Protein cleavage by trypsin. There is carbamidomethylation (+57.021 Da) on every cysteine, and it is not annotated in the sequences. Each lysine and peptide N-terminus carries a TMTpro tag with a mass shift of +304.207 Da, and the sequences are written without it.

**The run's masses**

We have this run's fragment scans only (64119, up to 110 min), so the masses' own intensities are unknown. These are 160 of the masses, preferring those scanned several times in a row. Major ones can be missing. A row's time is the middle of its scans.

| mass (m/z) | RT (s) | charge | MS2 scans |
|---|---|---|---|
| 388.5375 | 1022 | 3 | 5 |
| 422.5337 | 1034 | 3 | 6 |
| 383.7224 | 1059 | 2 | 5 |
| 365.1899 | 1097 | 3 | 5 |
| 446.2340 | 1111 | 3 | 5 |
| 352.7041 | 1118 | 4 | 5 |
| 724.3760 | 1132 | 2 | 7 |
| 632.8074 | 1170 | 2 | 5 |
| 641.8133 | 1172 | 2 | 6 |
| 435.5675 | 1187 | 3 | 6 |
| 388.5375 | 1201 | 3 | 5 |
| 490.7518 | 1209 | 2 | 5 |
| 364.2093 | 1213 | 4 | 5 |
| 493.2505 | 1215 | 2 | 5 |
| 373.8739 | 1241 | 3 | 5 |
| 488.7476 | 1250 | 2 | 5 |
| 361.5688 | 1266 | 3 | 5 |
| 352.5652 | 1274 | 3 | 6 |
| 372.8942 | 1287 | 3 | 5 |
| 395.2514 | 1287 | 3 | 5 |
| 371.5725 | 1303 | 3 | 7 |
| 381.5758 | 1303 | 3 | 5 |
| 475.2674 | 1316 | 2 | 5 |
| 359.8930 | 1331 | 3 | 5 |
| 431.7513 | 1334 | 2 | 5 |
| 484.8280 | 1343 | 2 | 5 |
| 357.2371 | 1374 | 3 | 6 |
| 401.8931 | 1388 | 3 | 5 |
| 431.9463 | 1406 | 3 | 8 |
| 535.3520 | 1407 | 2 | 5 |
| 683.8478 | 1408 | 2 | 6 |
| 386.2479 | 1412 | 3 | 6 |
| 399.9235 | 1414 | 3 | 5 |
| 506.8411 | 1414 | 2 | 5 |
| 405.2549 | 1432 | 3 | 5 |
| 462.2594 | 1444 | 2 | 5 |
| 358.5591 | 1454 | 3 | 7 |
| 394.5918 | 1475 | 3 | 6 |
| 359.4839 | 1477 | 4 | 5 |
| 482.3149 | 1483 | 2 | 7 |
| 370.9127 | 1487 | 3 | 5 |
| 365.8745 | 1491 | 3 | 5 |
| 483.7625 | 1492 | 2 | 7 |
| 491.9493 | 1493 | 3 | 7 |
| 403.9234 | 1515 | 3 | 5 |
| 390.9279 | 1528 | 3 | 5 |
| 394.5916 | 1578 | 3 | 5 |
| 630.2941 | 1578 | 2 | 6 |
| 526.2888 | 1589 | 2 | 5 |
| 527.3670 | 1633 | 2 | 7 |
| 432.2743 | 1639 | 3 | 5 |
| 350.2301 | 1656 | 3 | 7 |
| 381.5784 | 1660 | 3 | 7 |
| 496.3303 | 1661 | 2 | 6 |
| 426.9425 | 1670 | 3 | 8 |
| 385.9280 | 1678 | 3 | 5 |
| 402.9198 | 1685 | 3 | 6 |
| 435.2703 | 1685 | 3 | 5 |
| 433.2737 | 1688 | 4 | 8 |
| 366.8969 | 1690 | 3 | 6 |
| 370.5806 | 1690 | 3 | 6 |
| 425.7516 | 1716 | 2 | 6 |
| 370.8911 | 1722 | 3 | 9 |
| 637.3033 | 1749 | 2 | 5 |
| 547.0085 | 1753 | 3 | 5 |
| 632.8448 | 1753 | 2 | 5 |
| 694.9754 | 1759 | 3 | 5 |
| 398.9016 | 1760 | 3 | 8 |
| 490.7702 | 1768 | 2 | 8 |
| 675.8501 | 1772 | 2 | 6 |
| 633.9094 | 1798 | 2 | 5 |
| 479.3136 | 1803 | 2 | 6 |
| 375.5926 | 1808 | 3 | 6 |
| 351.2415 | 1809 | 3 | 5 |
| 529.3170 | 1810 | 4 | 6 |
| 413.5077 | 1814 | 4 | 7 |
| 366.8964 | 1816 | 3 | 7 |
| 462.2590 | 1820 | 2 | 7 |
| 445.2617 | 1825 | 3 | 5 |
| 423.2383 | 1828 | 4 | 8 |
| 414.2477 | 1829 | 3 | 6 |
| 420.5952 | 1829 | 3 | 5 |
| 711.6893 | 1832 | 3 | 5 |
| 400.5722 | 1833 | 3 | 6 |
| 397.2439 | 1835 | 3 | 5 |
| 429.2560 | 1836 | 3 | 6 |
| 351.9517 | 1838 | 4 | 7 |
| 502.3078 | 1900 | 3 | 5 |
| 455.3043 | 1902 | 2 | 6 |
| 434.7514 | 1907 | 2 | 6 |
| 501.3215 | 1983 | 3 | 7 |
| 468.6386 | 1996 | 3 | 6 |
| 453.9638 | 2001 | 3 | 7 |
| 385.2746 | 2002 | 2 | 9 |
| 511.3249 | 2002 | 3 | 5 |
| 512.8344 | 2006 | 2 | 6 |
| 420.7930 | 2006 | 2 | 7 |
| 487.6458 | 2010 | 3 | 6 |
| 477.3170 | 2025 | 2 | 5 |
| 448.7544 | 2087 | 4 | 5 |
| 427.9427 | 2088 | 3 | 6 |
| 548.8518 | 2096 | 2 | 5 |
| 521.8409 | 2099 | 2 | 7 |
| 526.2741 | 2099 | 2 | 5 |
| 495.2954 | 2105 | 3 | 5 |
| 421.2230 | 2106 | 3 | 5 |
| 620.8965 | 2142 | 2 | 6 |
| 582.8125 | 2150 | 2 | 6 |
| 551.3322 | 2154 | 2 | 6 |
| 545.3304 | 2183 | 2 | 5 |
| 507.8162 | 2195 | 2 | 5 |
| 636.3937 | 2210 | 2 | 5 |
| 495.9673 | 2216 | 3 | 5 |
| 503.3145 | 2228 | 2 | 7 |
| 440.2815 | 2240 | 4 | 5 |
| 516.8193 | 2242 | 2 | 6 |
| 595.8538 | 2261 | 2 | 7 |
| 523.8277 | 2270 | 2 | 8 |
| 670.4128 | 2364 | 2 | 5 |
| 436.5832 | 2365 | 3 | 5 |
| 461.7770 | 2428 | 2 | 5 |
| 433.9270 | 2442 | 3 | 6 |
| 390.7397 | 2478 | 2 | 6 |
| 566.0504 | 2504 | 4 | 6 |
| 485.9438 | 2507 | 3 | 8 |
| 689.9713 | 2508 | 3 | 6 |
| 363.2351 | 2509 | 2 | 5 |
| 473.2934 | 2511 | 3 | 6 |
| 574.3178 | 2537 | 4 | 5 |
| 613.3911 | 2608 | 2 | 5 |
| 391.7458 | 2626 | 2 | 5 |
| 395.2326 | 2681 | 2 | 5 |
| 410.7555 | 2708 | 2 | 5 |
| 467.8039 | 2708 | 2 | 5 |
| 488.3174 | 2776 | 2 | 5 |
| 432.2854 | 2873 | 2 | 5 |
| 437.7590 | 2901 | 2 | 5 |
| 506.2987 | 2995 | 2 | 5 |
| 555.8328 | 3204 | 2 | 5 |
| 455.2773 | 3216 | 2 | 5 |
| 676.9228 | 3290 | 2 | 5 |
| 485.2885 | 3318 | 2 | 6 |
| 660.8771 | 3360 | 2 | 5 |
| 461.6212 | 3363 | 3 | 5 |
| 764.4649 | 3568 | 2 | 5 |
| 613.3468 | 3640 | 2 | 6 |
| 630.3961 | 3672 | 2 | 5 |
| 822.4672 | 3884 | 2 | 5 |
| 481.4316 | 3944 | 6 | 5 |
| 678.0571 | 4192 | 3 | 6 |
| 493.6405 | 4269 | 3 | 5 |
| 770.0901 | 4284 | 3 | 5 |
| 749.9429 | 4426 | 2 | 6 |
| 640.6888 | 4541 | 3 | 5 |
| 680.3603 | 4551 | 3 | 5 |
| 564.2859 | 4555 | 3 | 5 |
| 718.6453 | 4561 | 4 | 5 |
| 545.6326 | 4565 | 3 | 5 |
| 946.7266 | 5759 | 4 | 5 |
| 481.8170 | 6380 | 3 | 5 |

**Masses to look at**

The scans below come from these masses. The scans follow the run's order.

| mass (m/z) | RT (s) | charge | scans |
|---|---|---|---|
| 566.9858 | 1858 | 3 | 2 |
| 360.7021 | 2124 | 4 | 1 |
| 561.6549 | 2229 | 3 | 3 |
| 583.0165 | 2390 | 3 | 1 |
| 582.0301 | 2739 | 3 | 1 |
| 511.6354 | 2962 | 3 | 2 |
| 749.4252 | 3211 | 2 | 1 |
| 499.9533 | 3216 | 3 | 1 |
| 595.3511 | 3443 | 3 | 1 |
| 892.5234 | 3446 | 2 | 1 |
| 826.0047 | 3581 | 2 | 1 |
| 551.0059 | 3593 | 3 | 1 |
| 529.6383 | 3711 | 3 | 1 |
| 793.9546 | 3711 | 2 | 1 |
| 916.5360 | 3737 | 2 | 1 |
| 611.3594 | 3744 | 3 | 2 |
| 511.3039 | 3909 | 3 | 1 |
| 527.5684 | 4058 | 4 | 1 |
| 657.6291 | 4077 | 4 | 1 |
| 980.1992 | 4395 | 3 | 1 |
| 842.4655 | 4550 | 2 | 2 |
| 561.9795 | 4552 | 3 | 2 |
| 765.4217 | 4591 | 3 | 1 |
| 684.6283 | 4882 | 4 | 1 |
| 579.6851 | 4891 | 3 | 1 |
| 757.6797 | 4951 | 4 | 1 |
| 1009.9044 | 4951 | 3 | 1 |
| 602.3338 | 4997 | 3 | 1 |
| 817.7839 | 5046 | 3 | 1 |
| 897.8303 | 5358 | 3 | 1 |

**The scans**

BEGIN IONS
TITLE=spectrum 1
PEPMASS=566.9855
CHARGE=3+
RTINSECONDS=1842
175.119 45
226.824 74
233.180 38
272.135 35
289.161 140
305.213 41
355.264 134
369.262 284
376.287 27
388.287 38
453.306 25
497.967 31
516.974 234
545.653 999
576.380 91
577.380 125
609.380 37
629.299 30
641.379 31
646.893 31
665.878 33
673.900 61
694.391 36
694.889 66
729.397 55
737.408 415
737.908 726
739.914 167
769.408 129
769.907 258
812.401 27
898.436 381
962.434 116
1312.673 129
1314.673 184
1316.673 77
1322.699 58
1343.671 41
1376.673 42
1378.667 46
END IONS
Call: KPATAGM[+15.9949]ENR, 90%
Peak labels:
precursor-CH4SO 3+ 545.653
y9-CH4SO 898.436
b1 2+ 369.262
y2 289.161
y9 962.434
y1 175.119
cleaved tag 305.213
y2-NH3 272.135
b7 2+ 641.379
y6-CH4SO 629.299
b3 2+ 453.306

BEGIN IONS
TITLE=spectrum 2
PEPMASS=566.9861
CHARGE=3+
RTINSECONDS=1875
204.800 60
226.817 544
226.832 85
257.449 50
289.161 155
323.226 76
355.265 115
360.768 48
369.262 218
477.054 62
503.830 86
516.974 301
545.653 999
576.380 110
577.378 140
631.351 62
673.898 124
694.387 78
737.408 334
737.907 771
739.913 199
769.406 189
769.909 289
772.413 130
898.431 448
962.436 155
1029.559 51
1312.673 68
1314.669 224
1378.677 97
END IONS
The same precursor as scan 1. Recurring here: that scan's b1 2+, y2 and y9.
Call: KPATAGM[+15.9949]ENR, 90%
Peak labels:
precursor-CH4SO 3+ 545.653
b1 2+ 369.262
y9 962.436
y2 289.161
b4 2+ 503.830

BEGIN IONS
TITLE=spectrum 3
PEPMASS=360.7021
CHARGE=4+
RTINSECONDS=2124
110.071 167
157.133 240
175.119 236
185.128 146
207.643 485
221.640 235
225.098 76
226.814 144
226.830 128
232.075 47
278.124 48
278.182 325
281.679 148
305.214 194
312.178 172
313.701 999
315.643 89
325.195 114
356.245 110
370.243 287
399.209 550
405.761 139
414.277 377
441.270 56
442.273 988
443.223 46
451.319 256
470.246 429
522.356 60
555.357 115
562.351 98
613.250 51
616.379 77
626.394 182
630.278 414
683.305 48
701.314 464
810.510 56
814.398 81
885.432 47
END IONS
Call: HIALACASHR, 99%
Peak labels:
b3 2+ 313.701
b1 442.273
y3 399.209
y6 701.314
y4 470.246
y5 630.278
a1 414.277
b2 2+ 278.182
b4 2+ 370.243
int. IA-CO 157.133
y1 175.119
b1 2+ 221.640
cleaved tag 305.214
b3 626.394
y2 312.178
imm H 110.071
int. IA 185.128
b5 2+ 405.761
b2 555.357
y5 2+ 315.643
y7 814.398
int. SH 225.098
b5 810.510
y5-NH3 613.250
y6-H2O 683.305
y8 885.432
int. AC 232.075
y8 2+ 443.223

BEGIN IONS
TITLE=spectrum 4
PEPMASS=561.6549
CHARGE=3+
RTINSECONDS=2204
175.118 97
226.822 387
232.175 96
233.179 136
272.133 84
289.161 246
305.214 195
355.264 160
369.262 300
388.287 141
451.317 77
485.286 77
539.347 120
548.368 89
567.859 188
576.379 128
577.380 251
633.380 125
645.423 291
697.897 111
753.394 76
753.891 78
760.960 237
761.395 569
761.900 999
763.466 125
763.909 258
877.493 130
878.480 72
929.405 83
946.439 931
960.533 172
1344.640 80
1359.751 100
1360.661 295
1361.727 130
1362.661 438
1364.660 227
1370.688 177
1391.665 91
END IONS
Relative to scan 1, the neutral mass is about 15.99 Da lighter. Recurring here: that scan's b1 2+, y1 and y2. Moved by the same mass, divided by the ion's charge: that scan's b7 2+ to 633.380, y9 to 946.439.
Call: KPATAGMENR, 99%
Peak labels:
y9 946.439
b1 2+ 369.262
y2 289.161
cleaved tag 305.214
b6 2+ 567.859
b7 2+ 633.380
b5 2+ 539.347
b8 2+ 697.897
y1 175.118
y2-NH3 272.133
y9-NH3 929.405

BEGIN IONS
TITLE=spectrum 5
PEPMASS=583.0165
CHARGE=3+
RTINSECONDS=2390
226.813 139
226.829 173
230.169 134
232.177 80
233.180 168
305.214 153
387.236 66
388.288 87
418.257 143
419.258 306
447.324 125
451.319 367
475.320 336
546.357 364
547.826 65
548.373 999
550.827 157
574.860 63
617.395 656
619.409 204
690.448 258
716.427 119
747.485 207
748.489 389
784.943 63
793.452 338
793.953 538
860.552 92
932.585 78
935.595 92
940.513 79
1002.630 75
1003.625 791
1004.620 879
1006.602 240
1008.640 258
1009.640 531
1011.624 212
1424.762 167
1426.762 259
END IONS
Call: NKDQAMK, 90%
Peak labels:
y1 451.319
b1 419.258
cleaved tag 305.214
b4 2+ 547.826

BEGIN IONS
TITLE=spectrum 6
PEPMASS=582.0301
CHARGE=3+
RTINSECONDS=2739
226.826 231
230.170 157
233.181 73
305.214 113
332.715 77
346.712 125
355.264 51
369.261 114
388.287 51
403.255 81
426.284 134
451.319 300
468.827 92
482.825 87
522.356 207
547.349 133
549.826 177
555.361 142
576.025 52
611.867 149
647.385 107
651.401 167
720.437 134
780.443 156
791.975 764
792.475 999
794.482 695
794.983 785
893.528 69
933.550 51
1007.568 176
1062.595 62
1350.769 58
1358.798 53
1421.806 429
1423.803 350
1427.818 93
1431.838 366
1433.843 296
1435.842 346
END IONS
Call: KNLEEAK, 99%
Peak labels:
y1 451.319
y2 522.356
y6 1007.568
y3 651.401
y4 780.443
b5 2+ 611.867
b2 2+ 426.284
b4 2+ 547.349
b1 2+ 369.261
cleaved tag 305.214
b6 2+ 647.385
b3 2+ 482.825
y5 893.528
precursor-H2O 3+ 576.025

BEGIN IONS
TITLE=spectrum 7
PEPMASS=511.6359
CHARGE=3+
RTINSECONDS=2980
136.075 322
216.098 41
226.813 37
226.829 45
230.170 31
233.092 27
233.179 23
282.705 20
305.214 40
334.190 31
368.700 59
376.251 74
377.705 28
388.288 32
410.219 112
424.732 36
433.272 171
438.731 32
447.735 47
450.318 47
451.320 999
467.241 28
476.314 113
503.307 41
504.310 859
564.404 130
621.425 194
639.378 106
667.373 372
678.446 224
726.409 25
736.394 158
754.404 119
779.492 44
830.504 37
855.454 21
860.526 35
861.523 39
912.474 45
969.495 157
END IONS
Call: AGAYSTGGIK, 99%
Peak labels:
y1 451.320
b3 504.310
b4 667.373
imm Y 136.075
y4 678.446
y3 621.425
b2 433.272
b5-H2O 736.394
b8 969.495
y2 564.404
b5 754.404
a3 476.314
a4 639.378
b1 376.251
b7 912.474
y5 779.492
int. TGG 216.098
cleaved tag 305.214
a5 726.409
b6 855.454
y2 2+ 282.705

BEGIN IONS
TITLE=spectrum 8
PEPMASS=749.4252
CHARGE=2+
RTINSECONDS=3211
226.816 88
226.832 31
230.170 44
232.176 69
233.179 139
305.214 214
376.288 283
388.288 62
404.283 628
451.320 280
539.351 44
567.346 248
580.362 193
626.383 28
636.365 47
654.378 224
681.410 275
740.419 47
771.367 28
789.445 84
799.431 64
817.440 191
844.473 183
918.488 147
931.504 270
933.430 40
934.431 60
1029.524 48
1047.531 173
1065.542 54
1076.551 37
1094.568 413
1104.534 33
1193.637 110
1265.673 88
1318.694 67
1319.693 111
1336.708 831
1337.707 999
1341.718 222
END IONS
Call: VYSYTEK, 99%
Peak labels:
b1 404.283
y6 1094.568
a1 376.288
y1 451.320
y3 681.410
y5 931.504
b2 567.346
b3 654.378
cleaved tag 305.214
y2 580.362
b4 817.440
y4 844.473
b6 1047.531
b5 918.488
a4 789.445
b4-H2O 799.431
b6-H2O 1029.524
b3-H2O 636.365
precursor-H2O 2+ 740.419
a2 539.351
y6-H2O 1076.551
a3 626.383

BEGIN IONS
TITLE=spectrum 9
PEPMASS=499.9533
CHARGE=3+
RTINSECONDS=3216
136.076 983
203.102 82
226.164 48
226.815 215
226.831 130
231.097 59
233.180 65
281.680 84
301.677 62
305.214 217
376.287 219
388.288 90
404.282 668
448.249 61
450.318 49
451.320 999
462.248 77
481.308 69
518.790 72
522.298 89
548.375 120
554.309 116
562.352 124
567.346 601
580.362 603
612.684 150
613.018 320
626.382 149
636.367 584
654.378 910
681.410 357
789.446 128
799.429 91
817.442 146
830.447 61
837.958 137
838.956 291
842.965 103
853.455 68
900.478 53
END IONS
Same neutral mass as scan 8, at another charge and at about the same time. Recurring here: scan 8's b1, b2, b3, b4, y1, y2 and y3.
Call: VYSYTEK, 99%
Peak labels:
y1 451.320
imm Y 136.076
b3 654.378
b1 404.282
y2 580.362
b2 567.346
b3-H2O 636.367
y3 681.410
a1 376.287
cleaved tag 305.214
a3 626.382
b4 817.442
a4 789.446
y2-H2O 562.352
b4-H2O 799.429
y2-H2O 2+ 281.680
int. TE-CO 203.102
int. TE 231.097
b5-H2O 900.478
y1 2+ 226.164

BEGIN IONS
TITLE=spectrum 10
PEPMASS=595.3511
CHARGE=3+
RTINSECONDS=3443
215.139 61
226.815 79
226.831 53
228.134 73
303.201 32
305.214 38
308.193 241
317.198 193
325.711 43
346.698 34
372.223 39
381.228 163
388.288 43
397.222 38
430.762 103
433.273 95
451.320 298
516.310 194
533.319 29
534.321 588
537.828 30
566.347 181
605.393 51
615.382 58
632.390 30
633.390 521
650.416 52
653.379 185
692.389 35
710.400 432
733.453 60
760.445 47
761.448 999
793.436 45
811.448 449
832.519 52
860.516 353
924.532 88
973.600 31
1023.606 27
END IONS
Call: GATVQVITGSDK, 99%
Peak labels:
b5 761.448
b3 534.321
b4 633.390
y5 811.448
y4 710.400
b6 860.516
y1 451.320
b3-H2O 516.310
y3 653.379
y2 566.347
b2 433.273
y6 924.532
int. VQ 228.134
int. IT 215.139
a5 733.453
b4-H2O 615.382
a6 832.519
a4 605.393
y5-H2O 793.436
y5-H2O 2+ 397.222
cleaved tag 305.214
y4-H2O 692.389
y4-H2O 2+ 346.698
b7 973.600
y7 1023.606

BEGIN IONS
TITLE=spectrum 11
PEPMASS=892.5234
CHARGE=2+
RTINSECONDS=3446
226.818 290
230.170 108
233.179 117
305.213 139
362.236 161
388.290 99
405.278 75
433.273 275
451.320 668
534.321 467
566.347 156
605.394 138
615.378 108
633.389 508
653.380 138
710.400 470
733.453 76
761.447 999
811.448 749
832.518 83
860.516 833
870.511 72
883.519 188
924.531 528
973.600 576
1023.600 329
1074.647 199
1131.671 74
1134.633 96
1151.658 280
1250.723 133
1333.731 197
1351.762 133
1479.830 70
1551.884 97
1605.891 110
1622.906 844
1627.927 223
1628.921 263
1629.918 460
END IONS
The same neutral mass as scan 10, at another charge and at about the same time. Shared peaks include that scan's b7, y1, y2, y3, y4, y5, y6 and y7.
Call: GATVQVITGSDK, 99%
Peak labels:
b5 761.447
b6 860.516
y5 811.448
y1 451.320
b7 973.600
y6 924.531
b4 633.389
y4 710.400
b3 534.321
y7 1023.600
y8 1151.658
b2 433.273
b8 1074.647
b11 1333.731
precursor-H2O 2+ 883.519
b1 362.236
y2 566.347
cleaved tag 305.213
a4 605.394
y3 653.380
y9 1250.723
b4-H2O 615.378
y8-NH3 1134.633
a6 832.518
a5 733.453
a2 405.278
b9 1131.671

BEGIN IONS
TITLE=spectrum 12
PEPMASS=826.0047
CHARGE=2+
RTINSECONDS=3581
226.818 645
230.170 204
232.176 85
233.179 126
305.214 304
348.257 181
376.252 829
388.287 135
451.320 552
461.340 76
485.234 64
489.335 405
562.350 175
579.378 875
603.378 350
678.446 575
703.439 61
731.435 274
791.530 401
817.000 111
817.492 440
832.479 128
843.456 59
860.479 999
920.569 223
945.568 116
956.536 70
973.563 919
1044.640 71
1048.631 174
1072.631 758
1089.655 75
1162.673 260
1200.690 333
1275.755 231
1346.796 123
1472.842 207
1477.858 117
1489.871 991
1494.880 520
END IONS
Call: ALNQELVQK, 99%
Peak labels:
b5 860.479
b6 973.563
y2 579.378
b1 376.252
b7 1072.631
y3 678.446
y1 451.320
precursor-NH3 2+ 817.492
b2 489.335
y4 791.530
b3 603.378
b8 1200.690
cleaved tag 305.214
b4 731.435
y7 1162.673
y8 1275.755
y5 920.569
a1 348.257
y2-NH3 562.350
y6 1048.631
a5 832.479
a6 945.568
precursor-H2O 2+ 817.000
a2 461.340
a7 1044.640
b6-NH3 956.536
int. LNQE 485.234
a4 703.439
b5-NH3 843.456

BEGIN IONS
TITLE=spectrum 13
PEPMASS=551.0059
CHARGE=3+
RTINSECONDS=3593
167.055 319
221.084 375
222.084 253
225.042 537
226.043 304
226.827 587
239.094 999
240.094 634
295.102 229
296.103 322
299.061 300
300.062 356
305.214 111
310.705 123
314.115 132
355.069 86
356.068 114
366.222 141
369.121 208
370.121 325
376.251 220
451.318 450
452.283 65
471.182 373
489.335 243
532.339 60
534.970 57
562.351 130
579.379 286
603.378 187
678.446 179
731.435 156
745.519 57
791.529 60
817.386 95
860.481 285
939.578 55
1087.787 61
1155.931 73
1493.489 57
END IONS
The same neutral mass as scan 12, in a different charge state and at about the same time. Shared peaks include that scan's b2, b3, b4, b5, y1, y2, y3 and y4.
Call: ALNQELVQK, 99%
Peak labels:
y1 451.318
y2 579.379
b5 860.481
b2 489.335
b1 376.251
b3 603.378
y3 678.446
b4 731.435
y2-NH3 562.351
cleaved tag 305.214
y4 791.529

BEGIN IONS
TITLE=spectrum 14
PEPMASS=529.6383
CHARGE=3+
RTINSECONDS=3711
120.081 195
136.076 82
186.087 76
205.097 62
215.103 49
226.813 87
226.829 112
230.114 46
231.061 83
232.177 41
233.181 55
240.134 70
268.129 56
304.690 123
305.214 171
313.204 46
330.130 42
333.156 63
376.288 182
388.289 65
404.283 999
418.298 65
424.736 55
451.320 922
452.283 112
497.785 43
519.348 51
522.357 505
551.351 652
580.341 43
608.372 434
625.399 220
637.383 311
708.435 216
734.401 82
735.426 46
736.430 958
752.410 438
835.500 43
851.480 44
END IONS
Call: VFGQVDDAK, 99%
Peak labels:
b1 404.283
b4 736.430
y1 451.320
b2 551.351
y2 522.357
y4 752.410
b3 608.372
y3 637.383
a4 708.435
imm F 120.081
a1 376.288
cleaved tag 305.214
int. DD 231.061
y4-H2O 734.401
int. GQ 186.087
int. FGQ 333.156
int. FG 205.097
int. VD 215.103
y5 851.480
b5 835.500
int. VDD 330.130

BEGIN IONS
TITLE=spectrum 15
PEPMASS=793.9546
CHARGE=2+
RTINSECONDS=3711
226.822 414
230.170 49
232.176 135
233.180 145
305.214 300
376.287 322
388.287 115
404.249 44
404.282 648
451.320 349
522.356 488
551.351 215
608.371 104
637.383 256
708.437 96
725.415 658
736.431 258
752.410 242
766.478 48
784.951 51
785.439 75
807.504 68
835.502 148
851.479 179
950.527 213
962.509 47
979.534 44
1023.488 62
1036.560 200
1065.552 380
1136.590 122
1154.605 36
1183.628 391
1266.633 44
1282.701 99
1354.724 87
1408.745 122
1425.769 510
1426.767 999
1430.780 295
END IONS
The same neutral mass as scan 14, in a different charge state and at about the same time. Shared peaks include scan 14's b3, b4, b5, y1, y2, y3, y4 and y5.
Call: VFGQVDDAK, 99%
Peak labels:
b1 404.282
y2 522.356
y8 1183.628
b7 1065.552
y1 451.320
a1 376.287
cleaved tag 305.214
b4 736.431
y3 637.383
y4 752.410
b2 551.351
b6 950.527
y7 1036.560
y5 851.479
b5 835.502
b8 1136.590
b3 608.371
a4 708.437
precursor-NH3 2+ 785.439
a5 807.504
precursor-H2O 2+ 784.951
y6-NH3 962.509
y6 979.534

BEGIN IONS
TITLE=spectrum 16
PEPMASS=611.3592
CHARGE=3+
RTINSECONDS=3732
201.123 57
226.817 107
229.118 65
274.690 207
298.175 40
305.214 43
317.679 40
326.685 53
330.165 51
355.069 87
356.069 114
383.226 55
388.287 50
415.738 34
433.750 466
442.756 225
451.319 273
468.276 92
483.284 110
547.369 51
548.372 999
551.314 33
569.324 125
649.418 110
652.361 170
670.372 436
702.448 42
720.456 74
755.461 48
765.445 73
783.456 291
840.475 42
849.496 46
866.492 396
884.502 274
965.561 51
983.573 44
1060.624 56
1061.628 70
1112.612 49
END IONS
Call: YTTITVEATPK, 99%
Peak labels:
y2 548.372
b3 670.372
b5-H2O 866.492
b4 783.456
b5 884.502
y1 451.319
y2 2+ 274.690
b3-H2O 652.361
b2 569.324
y3 649.418
b1 468.276
y4 720.456
b4-H2O 765.445
int. VE 229.118
int. TV 201.123
b6-H2O 965.561
int. TVE 330.165
b7 1112.612
a4 755.461
y5 849.496
b6 983.573
cleaved tag 305.214
y4-H2O 702.448
b2-H2O 551.314

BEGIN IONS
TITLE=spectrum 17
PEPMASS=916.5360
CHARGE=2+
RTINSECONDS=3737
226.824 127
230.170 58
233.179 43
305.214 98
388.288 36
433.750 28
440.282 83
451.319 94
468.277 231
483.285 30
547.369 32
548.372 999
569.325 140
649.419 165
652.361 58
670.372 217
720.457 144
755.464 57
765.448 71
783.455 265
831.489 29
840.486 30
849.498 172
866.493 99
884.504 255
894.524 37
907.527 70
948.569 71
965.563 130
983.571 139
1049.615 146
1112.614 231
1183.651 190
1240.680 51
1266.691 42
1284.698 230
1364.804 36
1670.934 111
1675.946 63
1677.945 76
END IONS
The same neutral mass as scan 16, in a different charge state and at about the same time. Recurring here: that scan's b5, b6, b7, y1, y2, y3, y4 and y5.
Call: YTTITVEATPK, 99%
Peak labels:
y2 548.372
b4 783.455
b5 884.504
b1 468.277
b7 1112.614
b9 1284.698
b3 670.372
b8 1183.651
y5 849.498
y3 649.419
y7 1049.615
y4 720.457
b2 569.325
b6 983.571
b6-H2O 965.563
b5-H2O 866.493
cleaved tag 305.214
y1 451.319
a1 440.282
b4-H2O 765.448
y6 948.569
precursor-H2O 2+ 907.527
b3-H2O 652.361
a4 755.464
b9-H2O 1266.691
y10 1364.804
y5-H2O 831.489

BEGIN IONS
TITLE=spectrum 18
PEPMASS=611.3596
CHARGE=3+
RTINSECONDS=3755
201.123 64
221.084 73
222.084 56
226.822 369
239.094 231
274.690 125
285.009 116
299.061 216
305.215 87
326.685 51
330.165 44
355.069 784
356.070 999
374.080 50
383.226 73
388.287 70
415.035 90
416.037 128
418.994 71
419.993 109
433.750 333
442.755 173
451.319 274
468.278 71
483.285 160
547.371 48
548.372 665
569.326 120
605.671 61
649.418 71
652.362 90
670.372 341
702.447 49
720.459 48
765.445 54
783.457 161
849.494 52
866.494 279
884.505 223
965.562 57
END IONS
The same neutral mass as scan 17, in a different charge state and at about the same time. Shared peaks include scan 17's b3, b4, b5, y1, y2, y3, y4 and y5.
Call: YTTITVEATPK, 99%
Peak labels:
y2 548.372
b3 670.372
b5-H2O 866.494
y1 451.319
b5 884.505
b4 783.457
y2 2+ 274.690
b2 569.326
b3-H2O 652.362
cleaved tag 305.215
b1 468.278
y3 649.418
b6-H2O 965.562
b4-H2O 765.445
y5 849.494
y4-H2O 702.447
y4 720.459
int. TVE 330.165

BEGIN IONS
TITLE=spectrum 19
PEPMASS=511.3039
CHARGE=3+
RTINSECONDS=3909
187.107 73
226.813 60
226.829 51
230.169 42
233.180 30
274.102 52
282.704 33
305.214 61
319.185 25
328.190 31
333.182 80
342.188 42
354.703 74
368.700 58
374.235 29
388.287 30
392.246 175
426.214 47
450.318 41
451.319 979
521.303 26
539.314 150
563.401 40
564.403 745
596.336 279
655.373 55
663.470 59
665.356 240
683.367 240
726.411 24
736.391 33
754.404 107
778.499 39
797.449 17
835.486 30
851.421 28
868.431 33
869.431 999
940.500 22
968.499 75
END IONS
Call: SFGSADVLK, 99%
Peak labels:
b6 869.431
y1 451.319
y2 564.403
b3 596.336
b4-H2O 665.356
b4 683.367
b1 392.246
b2 539.314
b5 754.404
b7 968.499
cleaved tag 305.214
y3 663.470
a4 655.373
int. SAD 274.102
y4 778.499
y2 2+ 282.704
b5-H2O 736.391
b6-H2O 851.421
b2-H2O 521.303
a5 726.411
a7 940.500

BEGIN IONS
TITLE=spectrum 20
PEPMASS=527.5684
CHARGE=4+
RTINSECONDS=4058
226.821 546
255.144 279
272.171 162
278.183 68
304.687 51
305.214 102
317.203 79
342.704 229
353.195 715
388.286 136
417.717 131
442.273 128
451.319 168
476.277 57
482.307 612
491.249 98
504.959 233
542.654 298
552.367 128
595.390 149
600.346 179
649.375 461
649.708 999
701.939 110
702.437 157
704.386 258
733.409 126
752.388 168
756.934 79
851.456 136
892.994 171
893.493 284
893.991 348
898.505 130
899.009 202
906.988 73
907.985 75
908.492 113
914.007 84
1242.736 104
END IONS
Call: REDEFVKIPLPR, 99%
Peak labels:
b3 2+ 353.195
y4 482.307
b8 3+ 542.654
y2-NH3 255.144
b7 3+ 504.959
y2 272.171
y9 2+ isotope 702.437
y5 595.390
b4 2+ 417.717
y9 2+ 701.939
cleaved tag 305.214
b5 2+ 491.249
b7 2+ 756.934

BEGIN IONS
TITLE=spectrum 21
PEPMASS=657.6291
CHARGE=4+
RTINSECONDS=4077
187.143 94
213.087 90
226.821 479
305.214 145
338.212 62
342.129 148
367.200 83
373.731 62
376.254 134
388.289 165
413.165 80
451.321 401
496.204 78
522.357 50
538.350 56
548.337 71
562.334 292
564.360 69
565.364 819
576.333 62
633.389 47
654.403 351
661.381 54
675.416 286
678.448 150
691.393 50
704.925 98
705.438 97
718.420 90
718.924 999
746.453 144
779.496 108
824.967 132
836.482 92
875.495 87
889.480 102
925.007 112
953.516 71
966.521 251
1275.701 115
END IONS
Call: AWLAEKEPDEATINK, 99%
Peak labels:
b7 2+ 718.924
y2 565.364
y1 451.321
b6 2+ 654.403
b2 562.334
b3 675.416
b12-H2O 2+ 966.521
y3 678.448
int. EPD 342.129
cleaved tag 305.214
b4 746.453
b1 376.254
b9 2+ 824.967
b11 2+ 925.007
y4 779.496
b10 2+ 889.480
int. PD 213.087
b5 875.495
int. PDEA 413.165
y2-NH3 548.337
int. EKE 691.393
int. AEK 633.389

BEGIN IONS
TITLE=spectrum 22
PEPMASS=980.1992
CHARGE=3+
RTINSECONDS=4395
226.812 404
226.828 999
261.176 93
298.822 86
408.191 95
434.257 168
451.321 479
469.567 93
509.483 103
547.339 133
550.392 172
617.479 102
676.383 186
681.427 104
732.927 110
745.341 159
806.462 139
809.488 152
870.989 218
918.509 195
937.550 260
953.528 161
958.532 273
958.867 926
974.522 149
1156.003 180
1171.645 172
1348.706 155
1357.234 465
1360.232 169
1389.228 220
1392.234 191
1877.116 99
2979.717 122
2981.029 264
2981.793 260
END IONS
Call: EIELENKFENM[+15.9949]GAQMVK, 99%
Peak labels:
precursor-CH4SO 3+ 958.867
y1 451.321
y6 937.550
b9 2+ 870.989
b5 918.509
b3 676.383
y2 550.392
b1 434.257
y4 809.488
precursor-NH3 3+ 974.522
b8 2+ 806.462
b2 547.339
b7 2+ 732.927
y3 681.427

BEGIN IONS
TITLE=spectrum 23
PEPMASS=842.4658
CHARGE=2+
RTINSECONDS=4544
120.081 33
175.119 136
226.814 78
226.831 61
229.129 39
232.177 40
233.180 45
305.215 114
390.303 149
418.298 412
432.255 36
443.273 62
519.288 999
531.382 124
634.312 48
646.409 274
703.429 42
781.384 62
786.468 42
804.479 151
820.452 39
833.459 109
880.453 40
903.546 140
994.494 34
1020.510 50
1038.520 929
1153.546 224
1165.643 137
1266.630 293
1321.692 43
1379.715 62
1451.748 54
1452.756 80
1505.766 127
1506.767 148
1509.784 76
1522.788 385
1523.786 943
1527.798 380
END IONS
Call: LIDGTVFDSSVAR, 99%
Peak labels:
y5 519.288
y10 1038.520
b1 418.298
y12 1266.630
b3 646.409
y11 1153.546
b5 804.479
a1 390.303
b6 903.546
b8 1165.643
y1 175.119
b2 531.382
cleaved tag 305.215
precursor-H2O 2+ 833.459
y7 781.384
y10-H2O 1020.510
y6 634.312
b10-H2O 1321.692
b5-H2O 786.468
b4 703.429
y8 880.453
y2-NH3 229.129
y4 432.255
imm F 120.081

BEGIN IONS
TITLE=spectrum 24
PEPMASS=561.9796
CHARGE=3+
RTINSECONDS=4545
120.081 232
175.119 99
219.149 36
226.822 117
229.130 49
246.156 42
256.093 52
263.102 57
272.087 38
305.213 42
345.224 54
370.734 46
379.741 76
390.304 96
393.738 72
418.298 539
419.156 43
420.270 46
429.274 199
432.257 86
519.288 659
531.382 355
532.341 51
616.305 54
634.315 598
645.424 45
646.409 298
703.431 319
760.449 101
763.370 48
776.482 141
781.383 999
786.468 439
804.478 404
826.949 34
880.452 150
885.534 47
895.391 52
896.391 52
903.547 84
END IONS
The same neutral mass as scan 23, at another charge and at about the same time. Recurring here: scan 23's b5, b6, y1, y4, y5, y6, y7 and y8.
Call: LIDGTVFDSSVAR, 99%
Peak labels:
y7 781.383
y5 519.288
y6 634.315
b1 418.298
b5-H2O 786.468
b5 804.478
b2 531.382
b4 703.431
b3 646.409
imm F 120.081
y8 880.452
a5 776.482
y1 175.119
a1 390.304
y4 432.257
b6 903.547
int. FD 263.102
y6-H2O 616.305
y3 345.224
y2-NH3 229.130
y7-H2O 763.370
b6-H2O 885.534
y2 246.156
cleaved tag 305.213

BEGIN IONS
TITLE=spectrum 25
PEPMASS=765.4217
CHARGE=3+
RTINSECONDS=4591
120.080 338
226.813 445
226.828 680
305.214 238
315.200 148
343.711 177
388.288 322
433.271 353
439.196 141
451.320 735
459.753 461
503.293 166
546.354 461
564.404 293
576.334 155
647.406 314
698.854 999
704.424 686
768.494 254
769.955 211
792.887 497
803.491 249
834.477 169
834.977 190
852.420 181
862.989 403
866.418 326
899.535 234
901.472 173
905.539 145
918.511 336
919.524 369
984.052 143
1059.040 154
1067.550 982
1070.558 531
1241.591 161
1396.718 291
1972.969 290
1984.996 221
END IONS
Call: GAITGVDTSKEGLQFY, 99%
Peak labels:
b5 704.424
b3 546.354
b12 2+ 862.989
b13 2+ 919.524
b2 433.271
imm F 120.080
b7 918.511
b4 647.406
b6 803.491
cleaved tag 305.214
b10 2+ 769.955
b11 2+ isotope 834.977
b11 2+ 834.477
y3-H2O 439.196

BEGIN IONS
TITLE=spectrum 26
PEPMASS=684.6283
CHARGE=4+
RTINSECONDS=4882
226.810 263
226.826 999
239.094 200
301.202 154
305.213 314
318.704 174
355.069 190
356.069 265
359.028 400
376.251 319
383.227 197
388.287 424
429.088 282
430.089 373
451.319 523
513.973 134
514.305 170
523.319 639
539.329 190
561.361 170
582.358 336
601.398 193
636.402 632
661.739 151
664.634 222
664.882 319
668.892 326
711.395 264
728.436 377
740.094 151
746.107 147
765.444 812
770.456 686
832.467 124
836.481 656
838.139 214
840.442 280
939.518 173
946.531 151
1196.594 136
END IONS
Call: AFLEAMNDPAKVEEMK, 99%
Peak labels:
b4 765.444
y8 2+ 770.456
b5 836.481
b2 523.319
b3 636.402
y1 451.319
y2 582.358
b1 376.251
cleaved tag 305.213
y4 840.442
y3 711.395
int. PAK 601.398
y5 939.518
y8 3+ isotope 514.305
b8 1196.594
y8 3+ 513.973

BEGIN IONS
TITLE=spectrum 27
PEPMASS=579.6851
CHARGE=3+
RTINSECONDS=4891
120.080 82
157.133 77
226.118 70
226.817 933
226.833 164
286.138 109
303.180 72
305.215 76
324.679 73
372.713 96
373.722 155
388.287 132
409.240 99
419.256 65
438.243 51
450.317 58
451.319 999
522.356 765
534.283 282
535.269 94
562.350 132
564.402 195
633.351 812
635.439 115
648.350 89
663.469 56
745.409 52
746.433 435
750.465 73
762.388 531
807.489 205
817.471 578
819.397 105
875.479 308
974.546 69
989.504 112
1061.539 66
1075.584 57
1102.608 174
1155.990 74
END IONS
Call: NN[+0.9840]VLALGDLAK, 95%
Peak labels:
y1 451.319
b3 633.351
y2 522.356
b5 817.471
b4 746.433
b2 534.283
y5 807.489
b8 1102.608
y3 635.439
int. LGD 286.138
cleaved tag 305.215
y4 750.465
b1 419.256

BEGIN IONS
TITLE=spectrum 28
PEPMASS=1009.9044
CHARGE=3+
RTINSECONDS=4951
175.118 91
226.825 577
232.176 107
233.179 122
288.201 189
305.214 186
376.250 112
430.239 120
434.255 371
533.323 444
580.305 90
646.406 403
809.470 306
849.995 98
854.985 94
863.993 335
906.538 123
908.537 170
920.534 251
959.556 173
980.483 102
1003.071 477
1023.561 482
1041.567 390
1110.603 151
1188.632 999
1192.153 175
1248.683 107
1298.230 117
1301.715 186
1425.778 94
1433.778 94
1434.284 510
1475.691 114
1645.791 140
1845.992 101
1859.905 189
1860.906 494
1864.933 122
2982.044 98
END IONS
Call: EVIYVDSPSKLPAVNNIYELR, 99%
Peak labels:
y10 1188.632
b6 1023.561
y15 2+ 1003.071
b2 533.323
b3 646.406
b1 434.255
b10 2+ 863.993
b4 809.470
b11 2+ 920.534
y2 288.201
cleaved tag 305.214
y11 1301.715
y14 2+ 959.556
b5 908.537
b7 1110.603
b10-H2O 2+ 854.985
y1 175.118
y4 580.305

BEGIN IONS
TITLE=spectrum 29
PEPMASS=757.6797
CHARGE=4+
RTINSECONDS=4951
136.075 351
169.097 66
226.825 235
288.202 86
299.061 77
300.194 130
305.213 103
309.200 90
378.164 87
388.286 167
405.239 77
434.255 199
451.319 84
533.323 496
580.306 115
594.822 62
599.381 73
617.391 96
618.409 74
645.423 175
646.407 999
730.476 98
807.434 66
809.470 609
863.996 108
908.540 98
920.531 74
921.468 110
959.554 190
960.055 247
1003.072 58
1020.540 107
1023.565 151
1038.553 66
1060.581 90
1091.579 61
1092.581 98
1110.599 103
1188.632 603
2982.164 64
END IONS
Same neutral mass as scan 28, in a different charge state and at about the same time. Shared peaks include that scan's b7, b10 2+, b11 2+, y2, y4, y10, y14 2+ and y15 2+.
Call: EVIYVDSPSKLPAVNNIYELR, 99%
Peak labels:
b3 646.407
b4 809.470
y10 1188.632
b2 533.323
imm Y 136.075
b12-H2O 2+ 960.055
b1 434.255
y14 2+ 959.554
b6 1023.565
y4 580.306
y7 921.468
b10 2+ 863.996
y8 1020.540
cleaved tag 305.213
b7 1110.599
int. PSKL 730.476
b7-H2O 1092.581
b5 908.540
int. PSK 617.391
y16 2+ 1060.581
int. YVD 378.164
y2 288.202
b11 2+ 920.531
a3 618.409
int. PSK-H2O 599.381
int. PA 169.097
y6 807.434
y10 2+ 594.822
y9 1091.579
y15 2+ 1003.072

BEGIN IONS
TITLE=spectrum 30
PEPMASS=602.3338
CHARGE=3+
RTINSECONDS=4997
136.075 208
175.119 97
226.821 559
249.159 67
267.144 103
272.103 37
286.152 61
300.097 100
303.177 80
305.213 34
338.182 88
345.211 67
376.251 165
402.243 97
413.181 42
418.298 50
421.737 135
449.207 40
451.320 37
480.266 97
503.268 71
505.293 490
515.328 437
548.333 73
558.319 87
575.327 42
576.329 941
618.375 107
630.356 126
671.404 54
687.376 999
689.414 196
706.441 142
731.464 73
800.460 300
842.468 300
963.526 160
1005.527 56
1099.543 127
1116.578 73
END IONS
Call: AEAIH[+15.9949]YIGDLVQR, 90%
Peak labels:
y6 687.376
b3 576.329
b2 505.293
y4 515.328
b5 842.468
y7 800.460
imm Y 136.075
b4 689.414
b1 376.251
y8 963.526
b5 2+ 421.737
y9-NH3 1099.543
y5 630.356
int. IH[+15.9949] 267.144
y1 175.119
y3 402.243
int. AIH[+15.9949] 338.182
b3-H2O 558.319
y2 303.177
y9 1116.578
a3 548.333
b6 2+ 503.268
y2-NH3 286.152
b6 1005.527
b4-H2O 671.404
cleaved tag 305.213

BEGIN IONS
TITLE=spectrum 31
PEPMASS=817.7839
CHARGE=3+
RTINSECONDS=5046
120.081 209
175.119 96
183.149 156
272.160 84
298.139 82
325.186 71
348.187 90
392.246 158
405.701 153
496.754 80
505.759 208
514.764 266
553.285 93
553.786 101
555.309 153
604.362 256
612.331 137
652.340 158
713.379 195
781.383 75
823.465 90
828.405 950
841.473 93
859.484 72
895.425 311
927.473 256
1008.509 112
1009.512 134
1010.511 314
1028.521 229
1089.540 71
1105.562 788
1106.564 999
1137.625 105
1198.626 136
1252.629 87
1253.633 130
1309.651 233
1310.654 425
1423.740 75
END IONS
Call: AVEPGTVLNEGGTVFTVSLTR, 85%
Peak labels:
b3 604.362
imm F 120.081
y11 1137.625
y1 175.119
b6-H2O 841.473
y7 823.465
b6 859.484

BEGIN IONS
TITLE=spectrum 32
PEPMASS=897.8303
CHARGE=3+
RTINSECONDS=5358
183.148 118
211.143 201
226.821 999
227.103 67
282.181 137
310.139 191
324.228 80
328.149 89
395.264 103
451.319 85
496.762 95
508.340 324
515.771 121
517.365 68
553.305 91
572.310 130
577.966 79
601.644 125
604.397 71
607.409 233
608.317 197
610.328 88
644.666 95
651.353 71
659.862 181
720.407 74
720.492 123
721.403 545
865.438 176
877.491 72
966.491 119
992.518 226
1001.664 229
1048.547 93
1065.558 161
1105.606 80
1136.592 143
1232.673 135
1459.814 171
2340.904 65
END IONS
Call: TSDIPETLAPLIAVTPSTELYR, 90%
Peak labels:
b4 721.403
b3 608.317
int. PET-H2O 310.139
y7 865.438
y13 1459.814
y9 1065.558
y10 1136.592
int. LAP 282.181
b9 1232.673
y8 966.491
int. LAPL 395.264
b7 1048.547
int. PET 328.149
int. PLI 324.228
Further peaks fit a co-eluting peptide: VLSGTDDLNVASDVPLALVGK (3+, m/z 897.85): y1 451.319, y2 508.340, b2 517.365, b3 604.397, y3 607.409, y4 720.492, b6 877.491, b7 992.518, y7 1001.664, b8 1105.606

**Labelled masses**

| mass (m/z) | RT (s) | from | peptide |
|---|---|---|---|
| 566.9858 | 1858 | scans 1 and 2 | KPATAGM[+15.9949]ENR |
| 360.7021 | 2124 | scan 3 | HIALACASHR |
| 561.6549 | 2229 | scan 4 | KPATAGMENR |
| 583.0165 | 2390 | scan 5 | NKDQAMK |
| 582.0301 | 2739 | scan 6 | KNLEEAK |
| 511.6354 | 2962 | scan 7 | AGAYSTGGIK |
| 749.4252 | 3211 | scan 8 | VYSYTEK |
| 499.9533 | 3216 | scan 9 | VYSYTEK |
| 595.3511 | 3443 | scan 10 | GATVQVITGSDK |
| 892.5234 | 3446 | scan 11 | GATVQVITGSDK |
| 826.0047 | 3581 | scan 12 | ALNQELVQK |
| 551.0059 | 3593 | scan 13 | ALNQELVQK |
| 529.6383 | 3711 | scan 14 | VFGQVDDAK |
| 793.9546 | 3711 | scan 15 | VFGQVDDAK |
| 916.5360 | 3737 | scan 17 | YTTITVEATPK |
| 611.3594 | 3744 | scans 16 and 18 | YTTITVEATPK |
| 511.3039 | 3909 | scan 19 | SFGSADVLK |
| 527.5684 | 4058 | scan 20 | REDEFVKIPLPR |
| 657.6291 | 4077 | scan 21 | AWLAEKEPDEATINK |
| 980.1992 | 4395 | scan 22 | EIELENKFENM[+15.9949]GAQMVK |
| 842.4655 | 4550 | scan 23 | LIDGTVFDSSVAR |
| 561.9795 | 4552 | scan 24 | LIDGTVFDSSVAR |
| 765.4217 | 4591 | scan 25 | GAITGVDTSKEGLQFY |
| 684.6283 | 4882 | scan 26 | AFLEAMNDPAKVEEMK |
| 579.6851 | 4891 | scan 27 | NN[+0.9840]VLALGDLAK |
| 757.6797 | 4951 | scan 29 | EVIYVDSPSKLPAVNNIYELR |
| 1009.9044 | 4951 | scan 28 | EVIYVDSPSKLPAVNNIYELR |
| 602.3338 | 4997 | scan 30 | AEAIH[+15.9949]YIGDLVQR |
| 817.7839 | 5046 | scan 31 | AVEPGTVLNEGGTVFTVSLTR |
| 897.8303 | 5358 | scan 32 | TSDIPETLAPLIAVTPSTELYR |